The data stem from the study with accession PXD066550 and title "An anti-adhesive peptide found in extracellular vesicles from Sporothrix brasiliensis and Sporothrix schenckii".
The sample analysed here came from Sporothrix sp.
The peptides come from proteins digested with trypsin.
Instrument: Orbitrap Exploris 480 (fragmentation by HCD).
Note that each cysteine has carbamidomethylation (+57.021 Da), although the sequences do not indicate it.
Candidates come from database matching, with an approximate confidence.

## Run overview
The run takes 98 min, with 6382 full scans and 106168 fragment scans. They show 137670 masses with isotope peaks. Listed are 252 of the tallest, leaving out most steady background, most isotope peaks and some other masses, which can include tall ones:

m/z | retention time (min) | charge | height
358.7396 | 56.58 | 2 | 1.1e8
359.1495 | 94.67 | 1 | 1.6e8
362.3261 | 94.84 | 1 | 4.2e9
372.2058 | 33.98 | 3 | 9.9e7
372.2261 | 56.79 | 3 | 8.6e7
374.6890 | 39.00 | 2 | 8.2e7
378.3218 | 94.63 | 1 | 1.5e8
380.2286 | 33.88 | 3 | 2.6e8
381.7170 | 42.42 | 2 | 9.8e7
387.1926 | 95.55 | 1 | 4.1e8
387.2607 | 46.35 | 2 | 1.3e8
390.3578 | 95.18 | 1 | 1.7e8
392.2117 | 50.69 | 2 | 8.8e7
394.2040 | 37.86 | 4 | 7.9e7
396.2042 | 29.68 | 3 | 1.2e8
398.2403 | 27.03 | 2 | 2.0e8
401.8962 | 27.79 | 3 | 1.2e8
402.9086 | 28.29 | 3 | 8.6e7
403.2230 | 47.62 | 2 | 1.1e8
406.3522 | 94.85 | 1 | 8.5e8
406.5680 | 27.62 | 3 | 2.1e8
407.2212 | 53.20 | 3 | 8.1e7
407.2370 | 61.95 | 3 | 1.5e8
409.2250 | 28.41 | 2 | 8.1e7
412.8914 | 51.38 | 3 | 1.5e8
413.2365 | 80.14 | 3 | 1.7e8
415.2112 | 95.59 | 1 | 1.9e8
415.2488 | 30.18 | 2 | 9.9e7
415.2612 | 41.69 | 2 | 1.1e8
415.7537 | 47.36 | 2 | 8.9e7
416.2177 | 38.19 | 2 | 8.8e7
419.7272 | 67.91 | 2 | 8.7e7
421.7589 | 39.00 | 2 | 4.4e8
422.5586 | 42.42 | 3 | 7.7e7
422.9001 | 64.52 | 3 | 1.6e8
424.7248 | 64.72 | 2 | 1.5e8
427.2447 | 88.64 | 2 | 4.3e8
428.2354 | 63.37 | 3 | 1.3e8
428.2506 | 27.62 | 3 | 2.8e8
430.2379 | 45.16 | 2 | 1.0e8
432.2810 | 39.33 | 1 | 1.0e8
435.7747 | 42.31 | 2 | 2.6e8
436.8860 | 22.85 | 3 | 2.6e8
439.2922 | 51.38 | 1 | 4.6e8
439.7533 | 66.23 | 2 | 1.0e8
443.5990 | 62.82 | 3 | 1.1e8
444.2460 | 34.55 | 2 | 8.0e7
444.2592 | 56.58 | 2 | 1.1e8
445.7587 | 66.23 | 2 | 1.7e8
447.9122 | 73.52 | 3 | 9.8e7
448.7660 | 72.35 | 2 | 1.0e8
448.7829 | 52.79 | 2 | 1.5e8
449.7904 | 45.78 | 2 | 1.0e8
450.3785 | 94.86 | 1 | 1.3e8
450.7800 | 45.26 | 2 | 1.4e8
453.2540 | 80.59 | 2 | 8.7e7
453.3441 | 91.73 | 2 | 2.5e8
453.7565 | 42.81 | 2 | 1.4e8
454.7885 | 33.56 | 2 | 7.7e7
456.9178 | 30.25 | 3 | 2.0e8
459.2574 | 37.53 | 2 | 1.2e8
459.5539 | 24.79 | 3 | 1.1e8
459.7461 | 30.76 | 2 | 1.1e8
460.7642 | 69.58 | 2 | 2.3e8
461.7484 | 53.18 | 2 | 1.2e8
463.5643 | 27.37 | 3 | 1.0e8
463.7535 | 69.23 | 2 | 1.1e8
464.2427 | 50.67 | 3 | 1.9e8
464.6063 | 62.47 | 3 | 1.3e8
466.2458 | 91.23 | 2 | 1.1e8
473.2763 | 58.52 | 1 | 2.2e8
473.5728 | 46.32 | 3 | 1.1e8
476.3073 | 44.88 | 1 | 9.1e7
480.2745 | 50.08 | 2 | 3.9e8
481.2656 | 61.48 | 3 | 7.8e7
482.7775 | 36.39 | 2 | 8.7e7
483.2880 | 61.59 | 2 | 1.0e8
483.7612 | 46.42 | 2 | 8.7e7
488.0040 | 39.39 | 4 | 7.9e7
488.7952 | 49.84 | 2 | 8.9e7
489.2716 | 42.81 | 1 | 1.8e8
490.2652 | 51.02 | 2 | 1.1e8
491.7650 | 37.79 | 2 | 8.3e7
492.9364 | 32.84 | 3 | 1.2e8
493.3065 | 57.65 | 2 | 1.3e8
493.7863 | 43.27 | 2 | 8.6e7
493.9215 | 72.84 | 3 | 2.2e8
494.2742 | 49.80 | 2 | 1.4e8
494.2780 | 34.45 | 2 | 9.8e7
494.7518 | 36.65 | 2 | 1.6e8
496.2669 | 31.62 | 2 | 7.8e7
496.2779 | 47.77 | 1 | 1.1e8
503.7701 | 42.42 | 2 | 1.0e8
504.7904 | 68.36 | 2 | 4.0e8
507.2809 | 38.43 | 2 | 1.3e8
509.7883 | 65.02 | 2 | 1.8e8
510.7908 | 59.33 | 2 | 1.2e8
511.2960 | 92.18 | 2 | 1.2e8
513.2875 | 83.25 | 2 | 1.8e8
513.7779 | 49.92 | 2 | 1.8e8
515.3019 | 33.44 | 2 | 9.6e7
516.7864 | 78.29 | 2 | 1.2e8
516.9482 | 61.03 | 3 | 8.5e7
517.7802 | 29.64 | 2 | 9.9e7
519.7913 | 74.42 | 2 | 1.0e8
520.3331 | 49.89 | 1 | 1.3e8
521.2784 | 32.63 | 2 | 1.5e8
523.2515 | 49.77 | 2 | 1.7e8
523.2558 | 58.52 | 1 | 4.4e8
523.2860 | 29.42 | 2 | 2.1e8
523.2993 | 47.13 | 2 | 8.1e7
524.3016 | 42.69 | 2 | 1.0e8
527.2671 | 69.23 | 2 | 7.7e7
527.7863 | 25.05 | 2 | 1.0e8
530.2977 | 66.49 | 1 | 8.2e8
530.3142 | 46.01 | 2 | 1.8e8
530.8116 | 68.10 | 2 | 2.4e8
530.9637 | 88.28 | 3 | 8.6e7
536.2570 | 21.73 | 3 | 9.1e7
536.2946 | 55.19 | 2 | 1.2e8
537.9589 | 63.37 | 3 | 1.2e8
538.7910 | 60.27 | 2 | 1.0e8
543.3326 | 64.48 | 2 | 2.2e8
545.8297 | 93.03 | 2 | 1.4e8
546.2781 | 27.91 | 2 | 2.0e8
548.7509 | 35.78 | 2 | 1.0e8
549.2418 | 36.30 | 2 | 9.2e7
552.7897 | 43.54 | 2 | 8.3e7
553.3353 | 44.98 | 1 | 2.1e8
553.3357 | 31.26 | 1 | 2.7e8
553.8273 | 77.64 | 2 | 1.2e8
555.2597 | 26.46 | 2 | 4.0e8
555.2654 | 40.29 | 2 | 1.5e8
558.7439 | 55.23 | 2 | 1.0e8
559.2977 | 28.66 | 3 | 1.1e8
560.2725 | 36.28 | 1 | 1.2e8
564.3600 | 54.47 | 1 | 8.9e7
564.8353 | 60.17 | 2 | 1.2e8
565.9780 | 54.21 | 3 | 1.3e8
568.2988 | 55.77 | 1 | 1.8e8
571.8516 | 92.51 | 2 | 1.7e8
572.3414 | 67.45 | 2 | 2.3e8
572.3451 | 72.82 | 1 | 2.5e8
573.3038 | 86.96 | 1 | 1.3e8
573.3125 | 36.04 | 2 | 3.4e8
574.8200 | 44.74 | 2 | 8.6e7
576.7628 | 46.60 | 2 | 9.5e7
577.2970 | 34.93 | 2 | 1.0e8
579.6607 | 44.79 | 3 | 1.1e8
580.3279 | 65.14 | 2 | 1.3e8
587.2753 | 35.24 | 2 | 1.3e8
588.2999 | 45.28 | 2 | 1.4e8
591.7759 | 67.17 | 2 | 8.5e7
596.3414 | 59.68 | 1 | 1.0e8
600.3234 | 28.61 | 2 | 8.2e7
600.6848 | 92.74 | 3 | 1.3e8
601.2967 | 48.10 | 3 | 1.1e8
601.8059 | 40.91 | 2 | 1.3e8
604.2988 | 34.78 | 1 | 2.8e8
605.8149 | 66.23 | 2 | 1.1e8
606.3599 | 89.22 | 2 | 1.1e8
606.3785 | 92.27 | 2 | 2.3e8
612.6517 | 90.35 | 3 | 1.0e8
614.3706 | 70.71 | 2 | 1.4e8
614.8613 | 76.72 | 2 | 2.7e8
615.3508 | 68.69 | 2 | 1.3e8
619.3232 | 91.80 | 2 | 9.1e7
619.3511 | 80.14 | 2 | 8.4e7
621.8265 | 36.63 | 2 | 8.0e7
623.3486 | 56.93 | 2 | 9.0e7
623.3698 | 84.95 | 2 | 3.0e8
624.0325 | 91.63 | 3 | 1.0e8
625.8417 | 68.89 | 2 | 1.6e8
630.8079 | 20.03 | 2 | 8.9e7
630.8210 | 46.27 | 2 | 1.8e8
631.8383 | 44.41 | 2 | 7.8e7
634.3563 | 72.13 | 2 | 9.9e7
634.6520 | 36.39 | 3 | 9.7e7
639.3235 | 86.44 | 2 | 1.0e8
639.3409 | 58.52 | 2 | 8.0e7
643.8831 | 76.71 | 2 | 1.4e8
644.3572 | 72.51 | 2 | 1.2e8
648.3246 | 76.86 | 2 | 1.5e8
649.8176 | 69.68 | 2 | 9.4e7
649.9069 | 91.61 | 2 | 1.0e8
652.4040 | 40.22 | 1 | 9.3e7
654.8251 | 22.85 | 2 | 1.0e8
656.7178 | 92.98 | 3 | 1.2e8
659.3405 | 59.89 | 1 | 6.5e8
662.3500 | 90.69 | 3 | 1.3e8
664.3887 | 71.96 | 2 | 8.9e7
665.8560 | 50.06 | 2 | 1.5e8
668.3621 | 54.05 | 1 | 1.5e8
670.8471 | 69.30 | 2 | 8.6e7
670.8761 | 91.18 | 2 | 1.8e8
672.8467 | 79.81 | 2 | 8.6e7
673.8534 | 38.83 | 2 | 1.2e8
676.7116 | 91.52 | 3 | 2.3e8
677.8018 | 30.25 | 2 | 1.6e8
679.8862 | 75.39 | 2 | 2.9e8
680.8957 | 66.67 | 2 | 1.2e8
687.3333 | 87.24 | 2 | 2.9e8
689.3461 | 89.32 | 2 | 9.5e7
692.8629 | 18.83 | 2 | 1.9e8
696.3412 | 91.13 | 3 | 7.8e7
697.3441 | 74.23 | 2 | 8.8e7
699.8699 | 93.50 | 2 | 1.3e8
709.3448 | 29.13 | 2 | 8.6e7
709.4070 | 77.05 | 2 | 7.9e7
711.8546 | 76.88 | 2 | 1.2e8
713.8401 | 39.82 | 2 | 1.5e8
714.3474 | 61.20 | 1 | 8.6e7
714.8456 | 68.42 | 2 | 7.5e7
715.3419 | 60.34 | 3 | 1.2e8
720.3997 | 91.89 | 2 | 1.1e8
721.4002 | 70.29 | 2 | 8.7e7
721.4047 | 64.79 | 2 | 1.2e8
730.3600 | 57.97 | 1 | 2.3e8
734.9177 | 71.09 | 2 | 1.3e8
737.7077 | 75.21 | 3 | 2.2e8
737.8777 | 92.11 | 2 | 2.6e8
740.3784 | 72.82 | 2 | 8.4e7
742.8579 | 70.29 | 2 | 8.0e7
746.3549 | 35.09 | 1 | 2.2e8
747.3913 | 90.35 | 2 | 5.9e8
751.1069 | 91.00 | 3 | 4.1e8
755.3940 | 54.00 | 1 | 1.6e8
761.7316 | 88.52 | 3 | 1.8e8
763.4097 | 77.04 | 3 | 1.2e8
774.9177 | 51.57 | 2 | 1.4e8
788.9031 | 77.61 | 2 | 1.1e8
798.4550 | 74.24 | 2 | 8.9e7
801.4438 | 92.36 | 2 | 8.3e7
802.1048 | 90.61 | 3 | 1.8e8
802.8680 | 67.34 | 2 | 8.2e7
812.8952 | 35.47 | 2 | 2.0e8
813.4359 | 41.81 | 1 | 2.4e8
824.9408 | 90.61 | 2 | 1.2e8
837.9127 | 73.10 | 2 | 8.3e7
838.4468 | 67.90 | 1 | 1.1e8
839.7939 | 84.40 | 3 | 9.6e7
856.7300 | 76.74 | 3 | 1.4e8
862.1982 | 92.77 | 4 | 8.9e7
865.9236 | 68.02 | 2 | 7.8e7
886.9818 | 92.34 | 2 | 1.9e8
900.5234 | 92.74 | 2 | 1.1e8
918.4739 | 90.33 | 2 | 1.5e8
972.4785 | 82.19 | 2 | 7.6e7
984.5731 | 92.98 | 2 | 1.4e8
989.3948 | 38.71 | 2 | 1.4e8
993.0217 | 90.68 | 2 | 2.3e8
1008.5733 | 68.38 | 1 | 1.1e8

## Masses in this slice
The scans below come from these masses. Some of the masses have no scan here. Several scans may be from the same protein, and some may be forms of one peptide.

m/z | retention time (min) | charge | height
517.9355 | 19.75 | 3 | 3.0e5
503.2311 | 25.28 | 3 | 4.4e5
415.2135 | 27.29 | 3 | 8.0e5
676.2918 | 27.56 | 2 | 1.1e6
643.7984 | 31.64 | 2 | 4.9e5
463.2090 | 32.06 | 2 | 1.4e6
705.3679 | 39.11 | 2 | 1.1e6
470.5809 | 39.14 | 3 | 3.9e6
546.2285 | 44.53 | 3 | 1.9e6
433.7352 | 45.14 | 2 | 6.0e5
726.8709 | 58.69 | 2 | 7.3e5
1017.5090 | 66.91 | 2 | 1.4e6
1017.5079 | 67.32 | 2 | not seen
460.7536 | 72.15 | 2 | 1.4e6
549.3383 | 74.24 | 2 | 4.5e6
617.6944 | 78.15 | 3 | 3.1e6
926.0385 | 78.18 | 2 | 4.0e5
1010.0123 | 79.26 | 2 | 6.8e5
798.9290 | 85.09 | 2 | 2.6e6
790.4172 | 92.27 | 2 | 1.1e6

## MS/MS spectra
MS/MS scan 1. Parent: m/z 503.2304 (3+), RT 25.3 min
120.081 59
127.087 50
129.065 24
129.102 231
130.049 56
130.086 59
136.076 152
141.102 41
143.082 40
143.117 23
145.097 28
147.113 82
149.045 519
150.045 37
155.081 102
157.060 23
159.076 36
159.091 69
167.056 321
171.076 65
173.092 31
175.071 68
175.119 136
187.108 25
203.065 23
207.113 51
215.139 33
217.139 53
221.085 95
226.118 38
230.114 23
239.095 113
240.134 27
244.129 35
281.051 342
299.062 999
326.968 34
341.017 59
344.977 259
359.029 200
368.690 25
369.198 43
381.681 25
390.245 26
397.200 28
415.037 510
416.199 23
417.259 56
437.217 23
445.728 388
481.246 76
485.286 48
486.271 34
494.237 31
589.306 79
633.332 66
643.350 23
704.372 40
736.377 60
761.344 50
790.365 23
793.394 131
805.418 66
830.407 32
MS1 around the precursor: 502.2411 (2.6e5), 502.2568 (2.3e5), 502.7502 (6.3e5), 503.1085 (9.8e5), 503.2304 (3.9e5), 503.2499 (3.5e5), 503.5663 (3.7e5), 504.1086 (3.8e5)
Putative IDs: {"DSGEWQTAGADSKR": "fairly high"}
Fragment annotation: 175.119 -> y1, 390.245 -> y3, 633.332 -> y6, 704.372 -> y7, 805.418 -> y8, 203.065 -> b2, 175.071 -> a2, 159.091 -> imm(W)

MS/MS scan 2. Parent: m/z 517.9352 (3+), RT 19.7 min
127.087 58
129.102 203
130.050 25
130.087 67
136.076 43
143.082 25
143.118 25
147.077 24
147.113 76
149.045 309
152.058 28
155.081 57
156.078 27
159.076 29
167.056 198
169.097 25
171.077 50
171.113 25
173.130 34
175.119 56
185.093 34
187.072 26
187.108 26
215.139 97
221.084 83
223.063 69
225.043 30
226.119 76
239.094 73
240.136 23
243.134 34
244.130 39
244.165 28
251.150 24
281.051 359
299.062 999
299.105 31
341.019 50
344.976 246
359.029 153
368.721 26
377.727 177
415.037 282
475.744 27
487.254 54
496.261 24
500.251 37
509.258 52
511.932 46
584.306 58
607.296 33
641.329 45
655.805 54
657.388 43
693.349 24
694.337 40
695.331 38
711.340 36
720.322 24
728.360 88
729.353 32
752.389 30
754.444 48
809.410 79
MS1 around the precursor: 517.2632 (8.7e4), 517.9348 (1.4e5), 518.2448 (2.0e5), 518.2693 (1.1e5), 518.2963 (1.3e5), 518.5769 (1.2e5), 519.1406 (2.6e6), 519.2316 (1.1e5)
Putative IDs: {"QNRPQSISGPPQDK": "fairly high"}
Fragment annotation: 147.113 -> y1, 487.254 -> y4, 244.130 -> y4++, 584.306 -> y5, 641.329 -> y6, 728.360 -> y7, 496.261 -> b4, 129.102 -> y1-H2O, 130.087 -> y1-NH3, 607.296 -> b5-NH3, 693.349 -> b6-H2O, 694.337 -> b6-NH3, 475.744 -> b9-H2O++, 511.932 -> prec-H2O+++

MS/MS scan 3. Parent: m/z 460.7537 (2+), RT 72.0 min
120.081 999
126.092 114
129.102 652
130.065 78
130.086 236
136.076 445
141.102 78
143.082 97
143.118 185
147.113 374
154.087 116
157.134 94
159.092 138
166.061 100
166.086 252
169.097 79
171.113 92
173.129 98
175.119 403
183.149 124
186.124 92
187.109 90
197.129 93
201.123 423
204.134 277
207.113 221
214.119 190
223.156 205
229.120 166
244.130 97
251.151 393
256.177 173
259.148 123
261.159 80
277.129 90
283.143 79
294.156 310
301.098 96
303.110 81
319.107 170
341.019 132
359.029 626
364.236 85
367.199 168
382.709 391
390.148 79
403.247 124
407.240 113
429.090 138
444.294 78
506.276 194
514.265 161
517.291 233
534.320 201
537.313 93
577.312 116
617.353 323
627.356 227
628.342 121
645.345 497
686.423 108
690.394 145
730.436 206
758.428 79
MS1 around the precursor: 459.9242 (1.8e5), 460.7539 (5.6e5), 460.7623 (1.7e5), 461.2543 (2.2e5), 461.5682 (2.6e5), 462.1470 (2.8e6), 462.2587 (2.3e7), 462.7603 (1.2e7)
Putative IDs: {"(carb)-LHLFYGK": "fairly high"}
Fragment annotation: 147.113 -> y1, 204.134 -> y2, 367.199 -> y3, 514.265 -> y4, 627.356 -> y5, 382.709 -> y6++, 294.156 -> b2, 407.240 -> b3, 130.086 -> y1-NH3, 186.124 -> y2-H2O, 187.109 -> y2-NH3, 129.102 -> a1, 120.081 -> imm(F), 136.076 -> imm(Y)

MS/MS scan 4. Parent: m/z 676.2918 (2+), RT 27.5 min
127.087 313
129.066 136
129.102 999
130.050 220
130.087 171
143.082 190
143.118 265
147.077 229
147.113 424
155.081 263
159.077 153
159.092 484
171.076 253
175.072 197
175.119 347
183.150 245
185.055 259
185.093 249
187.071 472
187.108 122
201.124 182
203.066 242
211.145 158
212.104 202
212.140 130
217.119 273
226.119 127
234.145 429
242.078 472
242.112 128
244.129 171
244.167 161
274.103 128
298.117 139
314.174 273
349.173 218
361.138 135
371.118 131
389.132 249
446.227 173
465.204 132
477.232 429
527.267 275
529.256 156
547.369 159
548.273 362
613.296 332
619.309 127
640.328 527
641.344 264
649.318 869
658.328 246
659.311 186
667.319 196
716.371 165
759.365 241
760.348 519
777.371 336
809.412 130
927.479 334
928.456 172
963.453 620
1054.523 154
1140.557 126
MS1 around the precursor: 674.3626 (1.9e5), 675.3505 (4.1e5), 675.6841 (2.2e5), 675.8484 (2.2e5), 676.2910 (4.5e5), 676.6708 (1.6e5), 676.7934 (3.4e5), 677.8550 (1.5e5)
Relative to scan 1, this peptide measures about 156.10 Da lighter. Shared peaks include that scan's b2. Shifted by that mass: that scan's y3 to 234.145 (y2 here), y6 to 477.232 (y5 here), y7 to 548.273 (y6 here), y8 to 649.318 (y7 here).
Putative IDs: {"DSGEWQTAGADSK": "high"}
Fragment annotation: 147.113 -> y1, 234.145 -> y2, 349.173 -> y3, 477.232 -> y5, 548.273 -> y6, 649.318 -> y7, 777.371 -> y8, 963.453 -> y9, 203.066 -> b2, 389.132 -> b4, 129.102 -> y1-H2O, 130.087 -> y1-NH3, 217.119 -> y2-NH3, 759.365 -> y8-H2O, 760.348 -> y8-NH3, 185.055 -> b2-H2O, 242.078 -> b3-H2O, 371.118 -> b4-H2O, 175.072 -> a2, 361.138 -> a4, 129.066 -> int(AG), 159.077 -> int(GE-CO), 187.071 -> int(GE), 274.103 -> int(SGE), 159.092 -> imm(W)

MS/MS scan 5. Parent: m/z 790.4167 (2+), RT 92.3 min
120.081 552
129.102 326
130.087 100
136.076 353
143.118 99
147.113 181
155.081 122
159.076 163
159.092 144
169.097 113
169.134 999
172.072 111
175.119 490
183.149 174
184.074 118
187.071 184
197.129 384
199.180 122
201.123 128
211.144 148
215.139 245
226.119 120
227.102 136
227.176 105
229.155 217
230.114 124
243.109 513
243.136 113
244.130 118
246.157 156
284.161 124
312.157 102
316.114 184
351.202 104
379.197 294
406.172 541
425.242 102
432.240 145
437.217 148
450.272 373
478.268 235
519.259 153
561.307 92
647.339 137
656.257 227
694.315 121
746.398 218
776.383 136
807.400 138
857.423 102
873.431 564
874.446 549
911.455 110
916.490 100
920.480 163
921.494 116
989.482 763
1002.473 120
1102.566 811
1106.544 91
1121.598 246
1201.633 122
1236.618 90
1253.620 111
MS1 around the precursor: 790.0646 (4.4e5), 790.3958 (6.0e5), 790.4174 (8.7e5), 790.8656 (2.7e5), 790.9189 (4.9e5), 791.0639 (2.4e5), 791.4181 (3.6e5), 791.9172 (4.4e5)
Putative IDs: {"(pyro)-QGLPVIDQSNLWAR": "high"}
Fragment annotation: 175.119 -> y1, 246.157 -> y2, 432.240 -> y3, 746.398 -> y6, 874.446 -> y7, 989.482 -> y8, 1102.566 -> y9, 1201.633 -> y10, 379.197 -> b4, 478.268 -> b5, 857.423 -> y7-NH3, 351.202 -> a4, 450.272 -> a5, 425.242 -> int(PVID), 159.092 -> imm(W)

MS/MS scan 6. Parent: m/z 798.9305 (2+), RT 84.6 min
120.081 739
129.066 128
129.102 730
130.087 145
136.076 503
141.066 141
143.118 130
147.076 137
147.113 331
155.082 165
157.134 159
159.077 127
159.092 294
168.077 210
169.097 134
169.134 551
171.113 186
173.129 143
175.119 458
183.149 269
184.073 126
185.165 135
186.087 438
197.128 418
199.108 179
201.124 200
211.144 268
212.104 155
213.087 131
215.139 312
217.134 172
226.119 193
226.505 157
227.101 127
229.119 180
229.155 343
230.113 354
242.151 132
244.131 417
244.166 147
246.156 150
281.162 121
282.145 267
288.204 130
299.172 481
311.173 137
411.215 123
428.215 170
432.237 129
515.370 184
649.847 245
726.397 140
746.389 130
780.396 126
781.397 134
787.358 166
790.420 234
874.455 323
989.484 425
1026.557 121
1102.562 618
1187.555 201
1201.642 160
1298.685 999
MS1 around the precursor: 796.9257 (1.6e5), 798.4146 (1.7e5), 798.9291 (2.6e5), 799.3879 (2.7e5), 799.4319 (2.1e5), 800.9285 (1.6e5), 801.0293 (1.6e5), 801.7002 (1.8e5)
Against scan 5, this peptide measures about 17.03 Da heavier. Recurring here: scan 5's y1, y2, y3, y6, y7, y8, y9 and y10.
Putative IDs: {"QGLPVIDQSNLWAR": "high"}
Fragment annotation: 175.119 -> y1, 246.156 -> y2, 432.237 -> y3, 746.389 -> y6, 874.455 -> y7, 989.484 -> y8, 1102.562 -> y9, 1201.642 -> y10, 1298.685 -> y11, 649.847 -> y11++, 186.087 -> b2, 299.172 -> b3, 726.397 -> y13-NH3++, 168.077 -> b2-H2O, 281.162 -> b3-H2O, 282.145 -> b3-NH3, 790.420 -> prec-NH3++, 159.092 -> imm(W)

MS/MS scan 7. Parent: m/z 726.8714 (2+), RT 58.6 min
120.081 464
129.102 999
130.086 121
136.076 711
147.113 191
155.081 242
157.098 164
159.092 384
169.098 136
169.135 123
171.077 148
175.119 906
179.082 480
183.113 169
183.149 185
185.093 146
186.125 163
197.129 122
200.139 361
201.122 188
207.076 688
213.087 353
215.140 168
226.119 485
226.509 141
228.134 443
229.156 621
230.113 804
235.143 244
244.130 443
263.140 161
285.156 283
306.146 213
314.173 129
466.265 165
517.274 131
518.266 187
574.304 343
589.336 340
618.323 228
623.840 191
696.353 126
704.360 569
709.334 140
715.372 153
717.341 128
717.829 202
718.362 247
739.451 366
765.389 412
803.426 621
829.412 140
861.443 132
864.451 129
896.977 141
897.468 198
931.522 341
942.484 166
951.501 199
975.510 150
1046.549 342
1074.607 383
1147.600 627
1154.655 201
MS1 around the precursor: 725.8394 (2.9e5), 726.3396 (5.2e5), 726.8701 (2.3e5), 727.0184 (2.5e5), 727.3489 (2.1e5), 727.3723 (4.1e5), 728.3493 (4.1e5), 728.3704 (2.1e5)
Putative IDs: {"(carb)-YVTDKVDEATLR": "fairly high"}
Fragment annotation: 175.119 -> y1, 589.336 -> y5, 704.360 -> y6, 803.426 -> y7, 931.522 -> y8, 466.265 -> y8++, 1046.549 -> y9, 1147.600 -> y10, 574.304 -> y10++, 623.840 -> y11++, 207.076 -> b1, 306.146 -> b2, 179.082 -> a1, 718.362 -> prec-NH3++, 136.076 -> imm(Y)

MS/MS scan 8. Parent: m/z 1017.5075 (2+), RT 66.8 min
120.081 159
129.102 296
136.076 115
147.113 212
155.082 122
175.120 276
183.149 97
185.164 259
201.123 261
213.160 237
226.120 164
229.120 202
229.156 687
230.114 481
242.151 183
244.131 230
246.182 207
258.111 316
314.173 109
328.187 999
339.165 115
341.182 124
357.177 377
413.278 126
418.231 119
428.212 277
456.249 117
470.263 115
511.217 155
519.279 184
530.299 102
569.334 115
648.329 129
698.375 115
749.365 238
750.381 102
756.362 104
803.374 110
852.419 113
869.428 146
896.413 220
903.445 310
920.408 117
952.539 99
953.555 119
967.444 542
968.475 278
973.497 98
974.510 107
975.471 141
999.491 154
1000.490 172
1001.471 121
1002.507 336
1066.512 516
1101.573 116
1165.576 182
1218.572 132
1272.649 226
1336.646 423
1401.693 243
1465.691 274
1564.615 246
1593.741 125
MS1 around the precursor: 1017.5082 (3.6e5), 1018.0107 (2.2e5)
Putative IDs: {"VLDLQEGNVVAM(ox)TETGDVK": "high"}
Fragment annotation: 147.113 -> y1, 246.182 -> y2, 418.231 -> y4, 519.279 -> y5, 648.329 -> y6, 749.365 -> y7, 896.413 -> y8, 967.444 -> y9, 1066.512 -> y10, 1165.576 -> y11, 1336.646 -> y13, 1465.691 -> y14, 1593.741 -> y15, 213.160 -> b2, 328.187 -> b3, 569.334 -> b5, 698.375 -> b6, 129.102 -> y1-H2O, 229.156 -> y2-NH3, 903.445 -> y9-CH4SO, 1002.507 -> y10-CH4SO, 1272.649 -> y13-CH4SO, 1401.693 -> y14-CH4SO, 852.419 -> b8-NH3, 185.164 -> a2, 201.123 -> int(LD-CO), 229.120 -> int(LD), 230.114 -> int(QE-CO), 242.151 -> int(LQ), 258.111 -> int(QE), 357.177 -> int(DLQ), 428.212 -> int(LQEG), 470.263 -> int(LDLQ)

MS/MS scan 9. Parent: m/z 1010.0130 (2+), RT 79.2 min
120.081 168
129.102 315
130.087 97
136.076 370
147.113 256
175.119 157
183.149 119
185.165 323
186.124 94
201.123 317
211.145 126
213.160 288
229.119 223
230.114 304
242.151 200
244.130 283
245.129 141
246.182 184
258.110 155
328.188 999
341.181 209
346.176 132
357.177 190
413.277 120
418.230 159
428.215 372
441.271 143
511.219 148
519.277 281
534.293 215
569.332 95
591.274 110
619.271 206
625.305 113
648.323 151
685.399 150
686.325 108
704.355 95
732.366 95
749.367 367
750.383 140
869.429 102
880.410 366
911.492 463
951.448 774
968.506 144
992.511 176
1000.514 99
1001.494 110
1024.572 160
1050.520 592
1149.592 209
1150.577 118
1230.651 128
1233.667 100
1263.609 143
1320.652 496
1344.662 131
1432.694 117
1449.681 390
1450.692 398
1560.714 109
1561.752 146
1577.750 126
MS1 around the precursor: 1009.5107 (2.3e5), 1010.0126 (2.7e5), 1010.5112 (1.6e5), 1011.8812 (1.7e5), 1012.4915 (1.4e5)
Putative IDs: {"VLDLQEGNVVAMTETGDVK at M+1": "high"}
Fragment annotation: 147.113 -> y1, 246.182 -> y2, 418.230 -> y4, 519.277 -> y5, 648.323 -> y6, 749.367 -> y7, 880.410 -> y8, 951.448 -> y9, 1050.520 -> y10, 1149.592 -> y11, 1263.609 -> y12, 1320.652 -> y13, 1449.681 -> y14, 1577.750 -> y15, 213.160 -> b2, 328.188 -> b3, 441.271 -> b4, 569.332 -> b5, 869.429 -> b8, 968.506 -> b9, 129.102 -> y1-H2O, 130.087 -> y1-NH3, 1560.714 -> y15-NH3, 185.165 -> a2, 413.277 -> a4, 1000.514 -> prec-H2O++, 201.123 -> int(LD-CO), 229.119 -> int(LD), 230.114 -> int(QE-CO), 242.151 -> int(LQ), 258.110 -> int(QE), 357.177 -> int(DLQ), 428.215 -> int(LQEG), 1450.692 -> y14 M+1

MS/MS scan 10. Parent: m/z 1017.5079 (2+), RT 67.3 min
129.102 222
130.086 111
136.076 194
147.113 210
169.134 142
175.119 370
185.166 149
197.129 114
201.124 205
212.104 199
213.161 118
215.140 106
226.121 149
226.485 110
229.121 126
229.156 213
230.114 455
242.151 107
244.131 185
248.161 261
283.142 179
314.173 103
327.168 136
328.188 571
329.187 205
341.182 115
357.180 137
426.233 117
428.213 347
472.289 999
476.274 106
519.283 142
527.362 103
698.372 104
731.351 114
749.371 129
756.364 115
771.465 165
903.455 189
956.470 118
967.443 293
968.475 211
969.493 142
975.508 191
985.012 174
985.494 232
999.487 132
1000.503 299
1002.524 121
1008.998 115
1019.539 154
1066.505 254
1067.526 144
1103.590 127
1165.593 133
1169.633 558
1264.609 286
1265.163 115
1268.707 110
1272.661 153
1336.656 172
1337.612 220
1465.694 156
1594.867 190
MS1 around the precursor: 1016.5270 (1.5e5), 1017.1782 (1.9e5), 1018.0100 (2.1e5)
Same precursor as scan 8. Shared peaks include that scan's y1, y5, y7, y9, y10, y11, y13 and y14.
Putative IDs: {"VLDLQEGNVVAM(ox)TETGDVK": "high"}
Fragment annotation: 147.113 -> y1, 519.283 -> y5, 749.371 -> y7, 967.443 -> y9, 1066.505 -> y10, 1165.593 -> y11, 1336.656 -> y13, 1465.694 -> y14, 213.161 -> b2, 328.188 -> b3, 698.372 -> b6, 129.102 -> y1-H2O, 130.086 -> y1-NH3, 229.156 -> y2-NH3, 731.351 -> y7-H2O, 185.166 -> a2, 1008.998 -> prec-NH3++, 357.180 -> int(DLQ), 428.213 -> int(LQEG)

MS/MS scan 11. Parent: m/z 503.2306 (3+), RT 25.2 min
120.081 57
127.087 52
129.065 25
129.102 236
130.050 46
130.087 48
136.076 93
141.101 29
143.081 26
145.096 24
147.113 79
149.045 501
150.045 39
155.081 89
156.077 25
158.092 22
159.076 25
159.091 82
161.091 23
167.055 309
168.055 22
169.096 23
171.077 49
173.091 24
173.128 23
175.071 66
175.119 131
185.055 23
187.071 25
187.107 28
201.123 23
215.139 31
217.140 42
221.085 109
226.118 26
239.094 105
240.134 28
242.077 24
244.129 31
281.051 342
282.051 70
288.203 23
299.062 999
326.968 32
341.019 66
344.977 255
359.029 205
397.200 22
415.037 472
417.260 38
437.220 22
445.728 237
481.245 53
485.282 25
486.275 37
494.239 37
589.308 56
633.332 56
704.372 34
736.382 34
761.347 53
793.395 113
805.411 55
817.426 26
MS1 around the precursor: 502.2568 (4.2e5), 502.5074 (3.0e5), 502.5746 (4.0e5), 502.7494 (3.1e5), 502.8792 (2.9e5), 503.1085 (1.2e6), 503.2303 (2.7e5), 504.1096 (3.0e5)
Same precursor as scan 1 and at about the same time. The peaks in common include that scan's y1, y6, y7 and y8.
Putative IDs: {"DSGEWQTAGADSKR": "fairly high"}
Fragment annotation: 175.119 -> y1, 633.332 -> y6, 704.372 -> y7, 805.411 -> y8, 158.092 -> y1-NH3, 185.055 -> b2-H2O, 242.077 -> b3-H2O, 175.071 -> a2, 159.091 -> imm(W)

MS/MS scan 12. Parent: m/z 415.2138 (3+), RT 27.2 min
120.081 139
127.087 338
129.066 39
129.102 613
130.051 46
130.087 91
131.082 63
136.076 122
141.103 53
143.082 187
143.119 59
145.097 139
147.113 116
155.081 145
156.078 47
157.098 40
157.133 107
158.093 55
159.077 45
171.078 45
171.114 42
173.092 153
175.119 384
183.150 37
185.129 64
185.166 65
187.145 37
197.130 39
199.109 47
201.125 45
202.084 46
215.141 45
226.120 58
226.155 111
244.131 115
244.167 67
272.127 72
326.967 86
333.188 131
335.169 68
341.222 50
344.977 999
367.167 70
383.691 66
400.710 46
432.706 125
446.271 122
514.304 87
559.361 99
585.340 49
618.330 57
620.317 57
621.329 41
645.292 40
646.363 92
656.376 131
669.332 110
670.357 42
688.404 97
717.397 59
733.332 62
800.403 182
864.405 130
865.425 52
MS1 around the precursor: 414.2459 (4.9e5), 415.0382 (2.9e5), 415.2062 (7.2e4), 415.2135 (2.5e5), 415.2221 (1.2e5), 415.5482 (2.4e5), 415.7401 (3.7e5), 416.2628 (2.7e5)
Putative IDs: {"GPPKPM(ox)TWASR": "high"}
Fragment annotation: 175.119 -> y1, 333.188 -> y3, 620.317 -> y5, 864.405 -> y7, 432.706 -> y7++, 155.081 -> b2, 158.093 -> y1-NH3, 800.403 -> y7-CH4SO, 127.087 -> a2

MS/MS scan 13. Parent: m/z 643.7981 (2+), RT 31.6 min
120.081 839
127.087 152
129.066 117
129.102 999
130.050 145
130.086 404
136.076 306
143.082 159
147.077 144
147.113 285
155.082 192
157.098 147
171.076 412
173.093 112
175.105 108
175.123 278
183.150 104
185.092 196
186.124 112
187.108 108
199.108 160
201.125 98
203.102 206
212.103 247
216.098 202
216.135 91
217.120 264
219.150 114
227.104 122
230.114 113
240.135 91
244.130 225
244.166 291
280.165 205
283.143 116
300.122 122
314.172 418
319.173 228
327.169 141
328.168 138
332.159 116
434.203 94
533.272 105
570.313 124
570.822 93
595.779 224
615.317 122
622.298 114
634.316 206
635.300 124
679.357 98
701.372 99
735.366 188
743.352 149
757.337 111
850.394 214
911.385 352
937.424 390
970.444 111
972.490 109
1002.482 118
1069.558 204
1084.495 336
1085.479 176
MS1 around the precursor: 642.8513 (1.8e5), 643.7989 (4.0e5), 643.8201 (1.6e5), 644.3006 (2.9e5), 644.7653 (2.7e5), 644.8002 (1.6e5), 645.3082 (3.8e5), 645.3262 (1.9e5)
Putative IDs: {"TTFSDTTVDSGR": "high"}
Fragment annotation: 319.173 -> y3, 434.203 -> y4, 533.272 -> y5, 634.316 -> y6, 735.366 -> y7, 850.394 -> y8, 937.424 -> y9, 1084.495 -> y10, 203.102 -> b2, 185.092 -> b2-H2O, 332.159 -> b3-H2O, 175.105 -> a2, 120.081 -> imm(F)

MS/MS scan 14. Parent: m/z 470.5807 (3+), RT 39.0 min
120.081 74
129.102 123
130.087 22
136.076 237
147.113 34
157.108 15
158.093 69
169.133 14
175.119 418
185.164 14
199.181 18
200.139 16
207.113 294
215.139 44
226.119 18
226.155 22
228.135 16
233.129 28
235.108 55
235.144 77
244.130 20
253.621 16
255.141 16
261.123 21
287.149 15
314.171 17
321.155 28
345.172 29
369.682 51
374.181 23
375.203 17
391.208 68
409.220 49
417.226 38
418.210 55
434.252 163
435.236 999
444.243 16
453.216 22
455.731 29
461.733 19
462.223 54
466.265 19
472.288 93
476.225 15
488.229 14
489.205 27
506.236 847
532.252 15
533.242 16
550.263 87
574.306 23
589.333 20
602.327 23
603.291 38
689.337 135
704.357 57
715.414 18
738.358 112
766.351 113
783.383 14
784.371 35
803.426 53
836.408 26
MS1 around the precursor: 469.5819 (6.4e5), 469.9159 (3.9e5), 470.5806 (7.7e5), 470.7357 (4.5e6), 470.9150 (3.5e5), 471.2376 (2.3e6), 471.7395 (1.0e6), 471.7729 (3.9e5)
Compared with scan 7, the neutral mass is about 43.01 Da lighter. Recurring here: that scan's y1, y5, y6, y7, y8++ and y10++.
Putative IDs: {"YVTDKVDEATLR": "high"}
Fragment annotation: 175.119 -> y1, 589.333 -> y5, 704.357 -> y6, 803.426 -> y7, 466.265 -> y8++, 574.306 -> y10++, 157.108 -> y1-H2O, 158.093 -> y1-NH3, 235.144 -> a2, 136.076 -> imm(Y)

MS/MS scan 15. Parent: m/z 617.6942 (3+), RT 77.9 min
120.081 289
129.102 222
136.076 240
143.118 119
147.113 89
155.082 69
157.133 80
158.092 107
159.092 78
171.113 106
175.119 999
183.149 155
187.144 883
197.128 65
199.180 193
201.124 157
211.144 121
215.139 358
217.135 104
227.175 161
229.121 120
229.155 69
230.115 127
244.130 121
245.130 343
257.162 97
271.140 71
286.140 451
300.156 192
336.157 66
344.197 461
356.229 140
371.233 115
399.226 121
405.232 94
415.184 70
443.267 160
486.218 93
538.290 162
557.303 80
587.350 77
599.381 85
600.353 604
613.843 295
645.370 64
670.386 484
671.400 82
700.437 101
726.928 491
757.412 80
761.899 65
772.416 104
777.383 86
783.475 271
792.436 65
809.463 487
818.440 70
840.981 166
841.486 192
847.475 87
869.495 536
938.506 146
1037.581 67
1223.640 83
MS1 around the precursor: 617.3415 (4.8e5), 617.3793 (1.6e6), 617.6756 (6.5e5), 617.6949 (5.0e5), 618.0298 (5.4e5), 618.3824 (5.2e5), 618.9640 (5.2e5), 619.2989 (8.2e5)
Putative IDs: {"IGDILILQGRPCQVIR": "high"}
Fragment annotation: 175.119 -> y1, 772.416 -> y6, 557.303 -> y9++, 613.843 -> y10++, 670.386 -> y11++, 726.928 -> y12++, 783.475 -> y13++, 840.981 -> y14++, 869.495 -> y15++, 171.113 -> b2, 286.140 -> b3, 399.226 -> b4, 158.092 -> y1-NH3, 143.118 -> a2, 841.486 -> y14++ M+1

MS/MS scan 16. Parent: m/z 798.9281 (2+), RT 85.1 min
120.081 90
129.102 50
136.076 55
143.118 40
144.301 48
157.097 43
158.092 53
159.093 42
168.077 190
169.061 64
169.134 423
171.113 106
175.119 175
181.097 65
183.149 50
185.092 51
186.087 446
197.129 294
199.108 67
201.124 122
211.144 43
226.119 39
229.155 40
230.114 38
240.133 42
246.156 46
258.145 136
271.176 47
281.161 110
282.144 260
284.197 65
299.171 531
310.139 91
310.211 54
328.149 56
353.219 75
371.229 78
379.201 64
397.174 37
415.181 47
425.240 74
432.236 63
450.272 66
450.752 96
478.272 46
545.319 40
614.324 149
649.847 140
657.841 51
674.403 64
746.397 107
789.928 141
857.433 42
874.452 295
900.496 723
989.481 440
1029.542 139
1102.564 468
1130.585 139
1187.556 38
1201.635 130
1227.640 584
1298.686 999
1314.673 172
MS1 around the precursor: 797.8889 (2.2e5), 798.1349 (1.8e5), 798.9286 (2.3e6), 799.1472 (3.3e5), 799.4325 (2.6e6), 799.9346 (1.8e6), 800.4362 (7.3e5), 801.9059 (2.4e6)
Same precursor as scan 6. The peaks in common include that scan's y3, y6, y7, y8, y9, y10, y11 and y11++.
Putative IDs: {"QGLPVIDQSNLWAR": "high"}
Fragment annotation: 175.119 -> y1, 246.156 -> y2, 432.236 -> y3, 545.319 -> y4, 746.397 -> y6, 874.452 -> y7, 989.481 -> y8, 1102.564 -> y9, 1201.635 -> y10, 1298.686 -> y11, 649.847 -> y11++, 186.087 -> b2, 299.171 -> b3, 857.433 -> y7-NH3, 168.077 -> b2-H2O, 169.061 -> b2-NH3, 281.161 -> b3-H2O, 282.144 -> b3-NH3, 379.201 -> b4-NH3, 158.092 -> a2, 271.176 -> a3, 789.928 -> prec-H2O++, 143.118 -> int(GL-CO), 169.134 -> int(PV-CO), 171.113 -> int(GL), 183.149 -> int(LP-CO), 197.129 -> int(PV), 211.144 -> int(LP), 310.211 -> int(LPV), 425.240 -> int(PVID), 159.093 -> imm(W)

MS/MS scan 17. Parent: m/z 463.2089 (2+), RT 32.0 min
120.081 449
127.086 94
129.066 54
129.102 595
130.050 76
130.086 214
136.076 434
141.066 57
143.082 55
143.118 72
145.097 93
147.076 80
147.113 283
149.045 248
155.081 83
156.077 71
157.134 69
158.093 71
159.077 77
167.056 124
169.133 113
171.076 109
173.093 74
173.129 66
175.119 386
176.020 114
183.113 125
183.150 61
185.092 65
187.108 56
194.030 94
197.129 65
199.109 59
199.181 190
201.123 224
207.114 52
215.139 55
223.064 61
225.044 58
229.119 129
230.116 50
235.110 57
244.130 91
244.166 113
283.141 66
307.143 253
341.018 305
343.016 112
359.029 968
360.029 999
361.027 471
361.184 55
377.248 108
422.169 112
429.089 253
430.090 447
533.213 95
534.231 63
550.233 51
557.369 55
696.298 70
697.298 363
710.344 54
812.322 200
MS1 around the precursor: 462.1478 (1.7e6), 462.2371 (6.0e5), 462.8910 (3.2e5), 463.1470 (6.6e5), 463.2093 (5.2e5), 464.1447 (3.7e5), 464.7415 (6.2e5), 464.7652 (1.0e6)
Putative IDs: {"LDFQDCK": "high"}
Fragment annotation: 147.113 -> y1, 307.143 -> y2, 422.169 -> y3, 550.233 -> y4, 697.298 -> y5, 812.322 -> y6, 229.119 -> b2, 129.102 -> y1-H2O, 130.086 -> y1-NH3, 201.123 -> a2, 120.081 -> imm(F)

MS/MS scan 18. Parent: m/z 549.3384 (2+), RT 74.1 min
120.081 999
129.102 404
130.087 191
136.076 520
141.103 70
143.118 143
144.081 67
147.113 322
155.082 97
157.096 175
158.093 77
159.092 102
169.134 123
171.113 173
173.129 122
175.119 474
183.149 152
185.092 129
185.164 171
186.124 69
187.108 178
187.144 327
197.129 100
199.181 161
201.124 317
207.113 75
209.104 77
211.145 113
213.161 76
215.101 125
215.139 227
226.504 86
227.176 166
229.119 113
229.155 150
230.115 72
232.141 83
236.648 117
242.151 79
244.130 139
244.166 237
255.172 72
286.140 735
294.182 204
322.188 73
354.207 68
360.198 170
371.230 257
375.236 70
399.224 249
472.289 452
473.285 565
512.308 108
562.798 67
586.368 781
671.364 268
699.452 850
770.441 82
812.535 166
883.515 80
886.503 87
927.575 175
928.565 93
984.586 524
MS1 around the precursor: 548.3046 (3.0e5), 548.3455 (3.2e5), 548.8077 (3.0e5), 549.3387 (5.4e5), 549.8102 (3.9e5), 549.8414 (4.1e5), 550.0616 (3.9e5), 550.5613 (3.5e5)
Against scan 15, the neutral mass is about 753.40 Da lighter. Recurring here: that scan's b2, b3, b4 and y1.
Putative IDs: {"IGDILILQGR": "high"}
Fragment annotation: 175.119 -> y1, 232.141 -> y2, 360.198 -> y3, 473.285 -> y4, 586.368 -> y5, 699.452 -> y6, 812.535 -> y7, 984.586 -> y9, 171.113 -> b2, 286.140 -> b3, 399.224 -> b4, 512.308 -> b5, 158.093 -> y1-NH3, 143.118 -> a2, 371.230 -> a4

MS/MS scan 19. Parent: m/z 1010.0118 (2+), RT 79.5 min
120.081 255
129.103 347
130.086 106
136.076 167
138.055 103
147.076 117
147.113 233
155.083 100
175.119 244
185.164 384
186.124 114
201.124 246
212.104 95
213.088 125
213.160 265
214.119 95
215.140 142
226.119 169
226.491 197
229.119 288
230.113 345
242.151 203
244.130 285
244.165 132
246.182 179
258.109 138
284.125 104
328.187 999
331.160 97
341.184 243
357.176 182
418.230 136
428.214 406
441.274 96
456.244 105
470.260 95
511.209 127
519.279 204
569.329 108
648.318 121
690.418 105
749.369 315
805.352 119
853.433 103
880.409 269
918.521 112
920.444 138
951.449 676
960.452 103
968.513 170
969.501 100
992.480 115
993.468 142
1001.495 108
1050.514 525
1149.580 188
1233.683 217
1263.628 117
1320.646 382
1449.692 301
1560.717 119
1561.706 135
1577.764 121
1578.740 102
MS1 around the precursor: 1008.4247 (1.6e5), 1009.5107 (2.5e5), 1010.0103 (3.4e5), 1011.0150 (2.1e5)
Putative IDs: {"VLDLQEGNVVAMTETGDVK at M+1": "high"}
Fragment annotation: 147.113 -> y1, 246.182 -> y2, 418.230 -> y4, 519.279 -> y5, 648.318 -> y6, 749.369 -> y7, 880.409 -> y8, 951.449 -> y9, 1050.514 -> y10, 1149.580 -> y11, 1263.628 -> y12, 1320.646 -> y13, 1449.692 -> y14, 1577.764 -> y15, 213.160 -> b2, 328.187 -> b3, 441.274 -> b4, 569.329 -> b5, 968.513 -> b9, 129.103 -> y1-H2O, 130.086 -> y1-NH3, 1560.717 -> y15-NH3, 185.164 -> a2, 186.124 -> int(NV-CO), 201.124 -> int(LD-CO), 214.119 -> int(NV), 229.119 -> int(LD), 230.113 -> int(QE-CO), 242.151 -> int(LQ), 258.109 -> int(QE), 357.176 -> int(DLQ), 428.214 -> int(LQEG), 470.260 -> int(LDLQ)

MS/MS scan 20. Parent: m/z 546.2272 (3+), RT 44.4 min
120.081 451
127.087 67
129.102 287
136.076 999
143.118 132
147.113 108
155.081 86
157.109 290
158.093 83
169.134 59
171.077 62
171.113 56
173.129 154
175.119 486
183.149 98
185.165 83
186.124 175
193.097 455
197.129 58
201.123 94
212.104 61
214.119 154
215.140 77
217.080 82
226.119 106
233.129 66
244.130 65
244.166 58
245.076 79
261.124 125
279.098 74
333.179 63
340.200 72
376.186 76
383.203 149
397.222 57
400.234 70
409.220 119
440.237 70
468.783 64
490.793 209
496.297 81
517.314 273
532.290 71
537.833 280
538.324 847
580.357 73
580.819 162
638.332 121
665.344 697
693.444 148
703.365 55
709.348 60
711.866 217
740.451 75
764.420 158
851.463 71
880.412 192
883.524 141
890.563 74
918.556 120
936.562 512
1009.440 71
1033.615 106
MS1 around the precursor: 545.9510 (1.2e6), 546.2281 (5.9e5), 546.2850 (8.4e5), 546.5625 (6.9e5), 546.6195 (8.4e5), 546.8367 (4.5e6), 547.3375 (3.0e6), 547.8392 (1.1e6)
Putative IDs: {"GYYDEEGNYHSFR": "medium"}
Fragment annotation: 175.119 -> y1, 409.220 -> y3, 709.348 -> y5, 880.412 -> y7, 1009.440 -> y8, 157.109 -> y1-H2O, 158.093 -> y1-NH3, 193.097 -> a2, 120.081 -> imm(F), 136.076 -> imm(Y)

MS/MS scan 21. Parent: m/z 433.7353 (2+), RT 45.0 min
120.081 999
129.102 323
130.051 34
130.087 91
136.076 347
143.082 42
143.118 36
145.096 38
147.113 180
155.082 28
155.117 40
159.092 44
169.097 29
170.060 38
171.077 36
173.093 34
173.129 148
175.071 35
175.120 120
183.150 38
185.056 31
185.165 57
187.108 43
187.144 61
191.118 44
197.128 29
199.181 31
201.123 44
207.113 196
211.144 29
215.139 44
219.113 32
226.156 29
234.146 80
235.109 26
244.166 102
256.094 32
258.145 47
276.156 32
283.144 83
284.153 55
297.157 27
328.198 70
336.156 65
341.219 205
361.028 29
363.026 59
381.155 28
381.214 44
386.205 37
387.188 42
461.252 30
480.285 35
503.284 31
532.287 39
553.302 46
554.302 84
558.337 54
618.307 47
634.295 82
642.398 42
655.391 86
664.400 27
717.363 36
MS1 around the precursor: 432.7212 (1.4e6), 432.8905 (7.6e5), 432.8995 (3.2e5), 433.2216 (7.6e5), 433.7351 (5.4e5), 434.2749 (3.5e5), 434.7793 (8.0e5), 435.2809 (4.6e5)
Putative IDs: {"DSALGYIK": "very low"}
Fragment annotation: 147.113 -> y1, 480.285 -> y4, 664.400 -> y6, 387.188 -> b4, 129.102 -> y1-H2O, 130.087 -> y1-NH3, 185.056 -> b2-H2O, 256.094 -> b3-H2O, 175.071 -> a2, 136.076 -> imm(Y)

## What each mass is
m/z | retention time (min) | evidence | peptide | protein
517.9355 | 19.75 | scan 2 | QNRPQSISGPPQDK | a variant or close relative of Ntf2 and rrm domain containing protein (A0ABP0ANN9)
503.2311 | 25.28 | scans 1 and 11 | DSGEWQTAGADSKR | Ntf2 and rrm domain containing protein (A0ABP0ANN9)
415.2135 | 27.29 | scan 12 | GPPKPM(ox)TWASR | Ntf2 and rrm domain containing protein (A0ABP0ANN9)
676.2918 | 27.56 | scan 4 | DSGEWQTAGADSK | Ntf2 and rrm domain containing protein (A0ABP0ANN9)
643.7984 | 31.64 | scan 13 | TTFSDTTVDSGR | Translation initiation factor 5A-like N-terminal domain-containing protein (A0ABP0BIH4)
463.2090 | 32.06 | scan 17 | LDFQDCK | Ntf2 and rrm domain containing protein (A0ABP0ANN9)
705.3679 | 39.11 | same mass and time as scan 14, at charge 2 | YVTDKVDEATLR | Ntf2 and rrm domain containing protein (A0ABP0ANN9)
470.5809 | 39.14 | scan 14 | YVTDKVDEATLR | Ntf2 and rrm domain containing protein (A0ABP0ANN9)
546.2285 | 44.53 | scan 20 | GYYDEEGNYHSFR (uncertain) | Translation initiation factor 5A-like N-terminal domain-containing protein (A0ABP0BIH4), if the peptide is right
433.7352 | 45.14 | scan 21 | DSALGYIK (only a guess) | Ntf2 and rrm domain containing protein (A0ABP0ANN9), if the peptide is right
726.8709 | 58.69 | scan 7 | (carb)-YVTDKVDEATLR | Ntf2 and rrm domain containing protein (A0ABP0ANN9)
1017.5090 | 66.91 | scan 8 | VLDLQEGNVVAM(ox)TETGDVK | Translation initiation factor 5A-like N-terminal domain-containing protein (A0ABP0BIH4)
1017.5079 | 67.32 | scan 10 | VLDLQEGNVVAM(ox)TETGDVK | Translation initiation factor 5A-like N-terminal domain-containing protein (A0ABP0BIH4)
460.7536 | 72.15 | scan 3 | (carb)-LHLFYGK | Ntf2 and rrm domain containing protein (A0ABP0ANN9)
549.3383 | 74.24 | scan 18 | IGDILILQGR | Translation initiation factor 5A-like N-terminal domain-containing protein (A0ABP0BIH4)
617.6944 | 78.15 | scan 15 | IGDILILQGRPCQVIR | Translation initiation factor 5A-like N-terminal domain-containing protein (A0ABP0BIH4)
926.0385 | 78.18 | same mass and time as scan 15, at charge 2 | IGDILILQGRPCQVIR | Translation initiation factor 5A-like N-terminal domain-containing protein (A0ABP0BIH4)
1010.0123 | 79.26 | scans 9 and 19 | VLDLQEGNVVAMTETGDVK at M+1 | Translation initiation factor 5A-like N-terminal domain-containing protein (A0ABP0BIH4)
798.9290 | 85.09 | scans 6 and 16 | QGLPVIDQSNLWAR | Translation initiation factor 5A-like N-terminal domain-containing protein (A0ABP0BIH4)
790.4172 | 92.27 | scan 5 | (pyro)-QGLPVIDQSNLWAR | Translation initiation factor 5A-like N-terminal domain-containing protein (A0ABP0BIH4)

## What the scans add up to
- Scans 1, 2, 3, 4, 7, 11, 12, 14 and 17: 7 peptides of Ntf2 and rrm domain containing protein (SEUCBS140593_000300, A0ABP0ANN9, Sporothrix eucalyptigena) or of its close relatives. Scan 21 may belong here too.
- Scans 5, 6, 8, 9, 10, 13, 15, 16, 18 and 19: 5 peptides of Translation initiation factor 5A-like N-terminal domain-containing protein (SEUCBS140593_003889, A0ABP0BIH4, Sporothrix eucalyptigena). These scans cover residues 140-151, 275-290 and 341-373 of its 409 residues. Scan 20 may belong here too.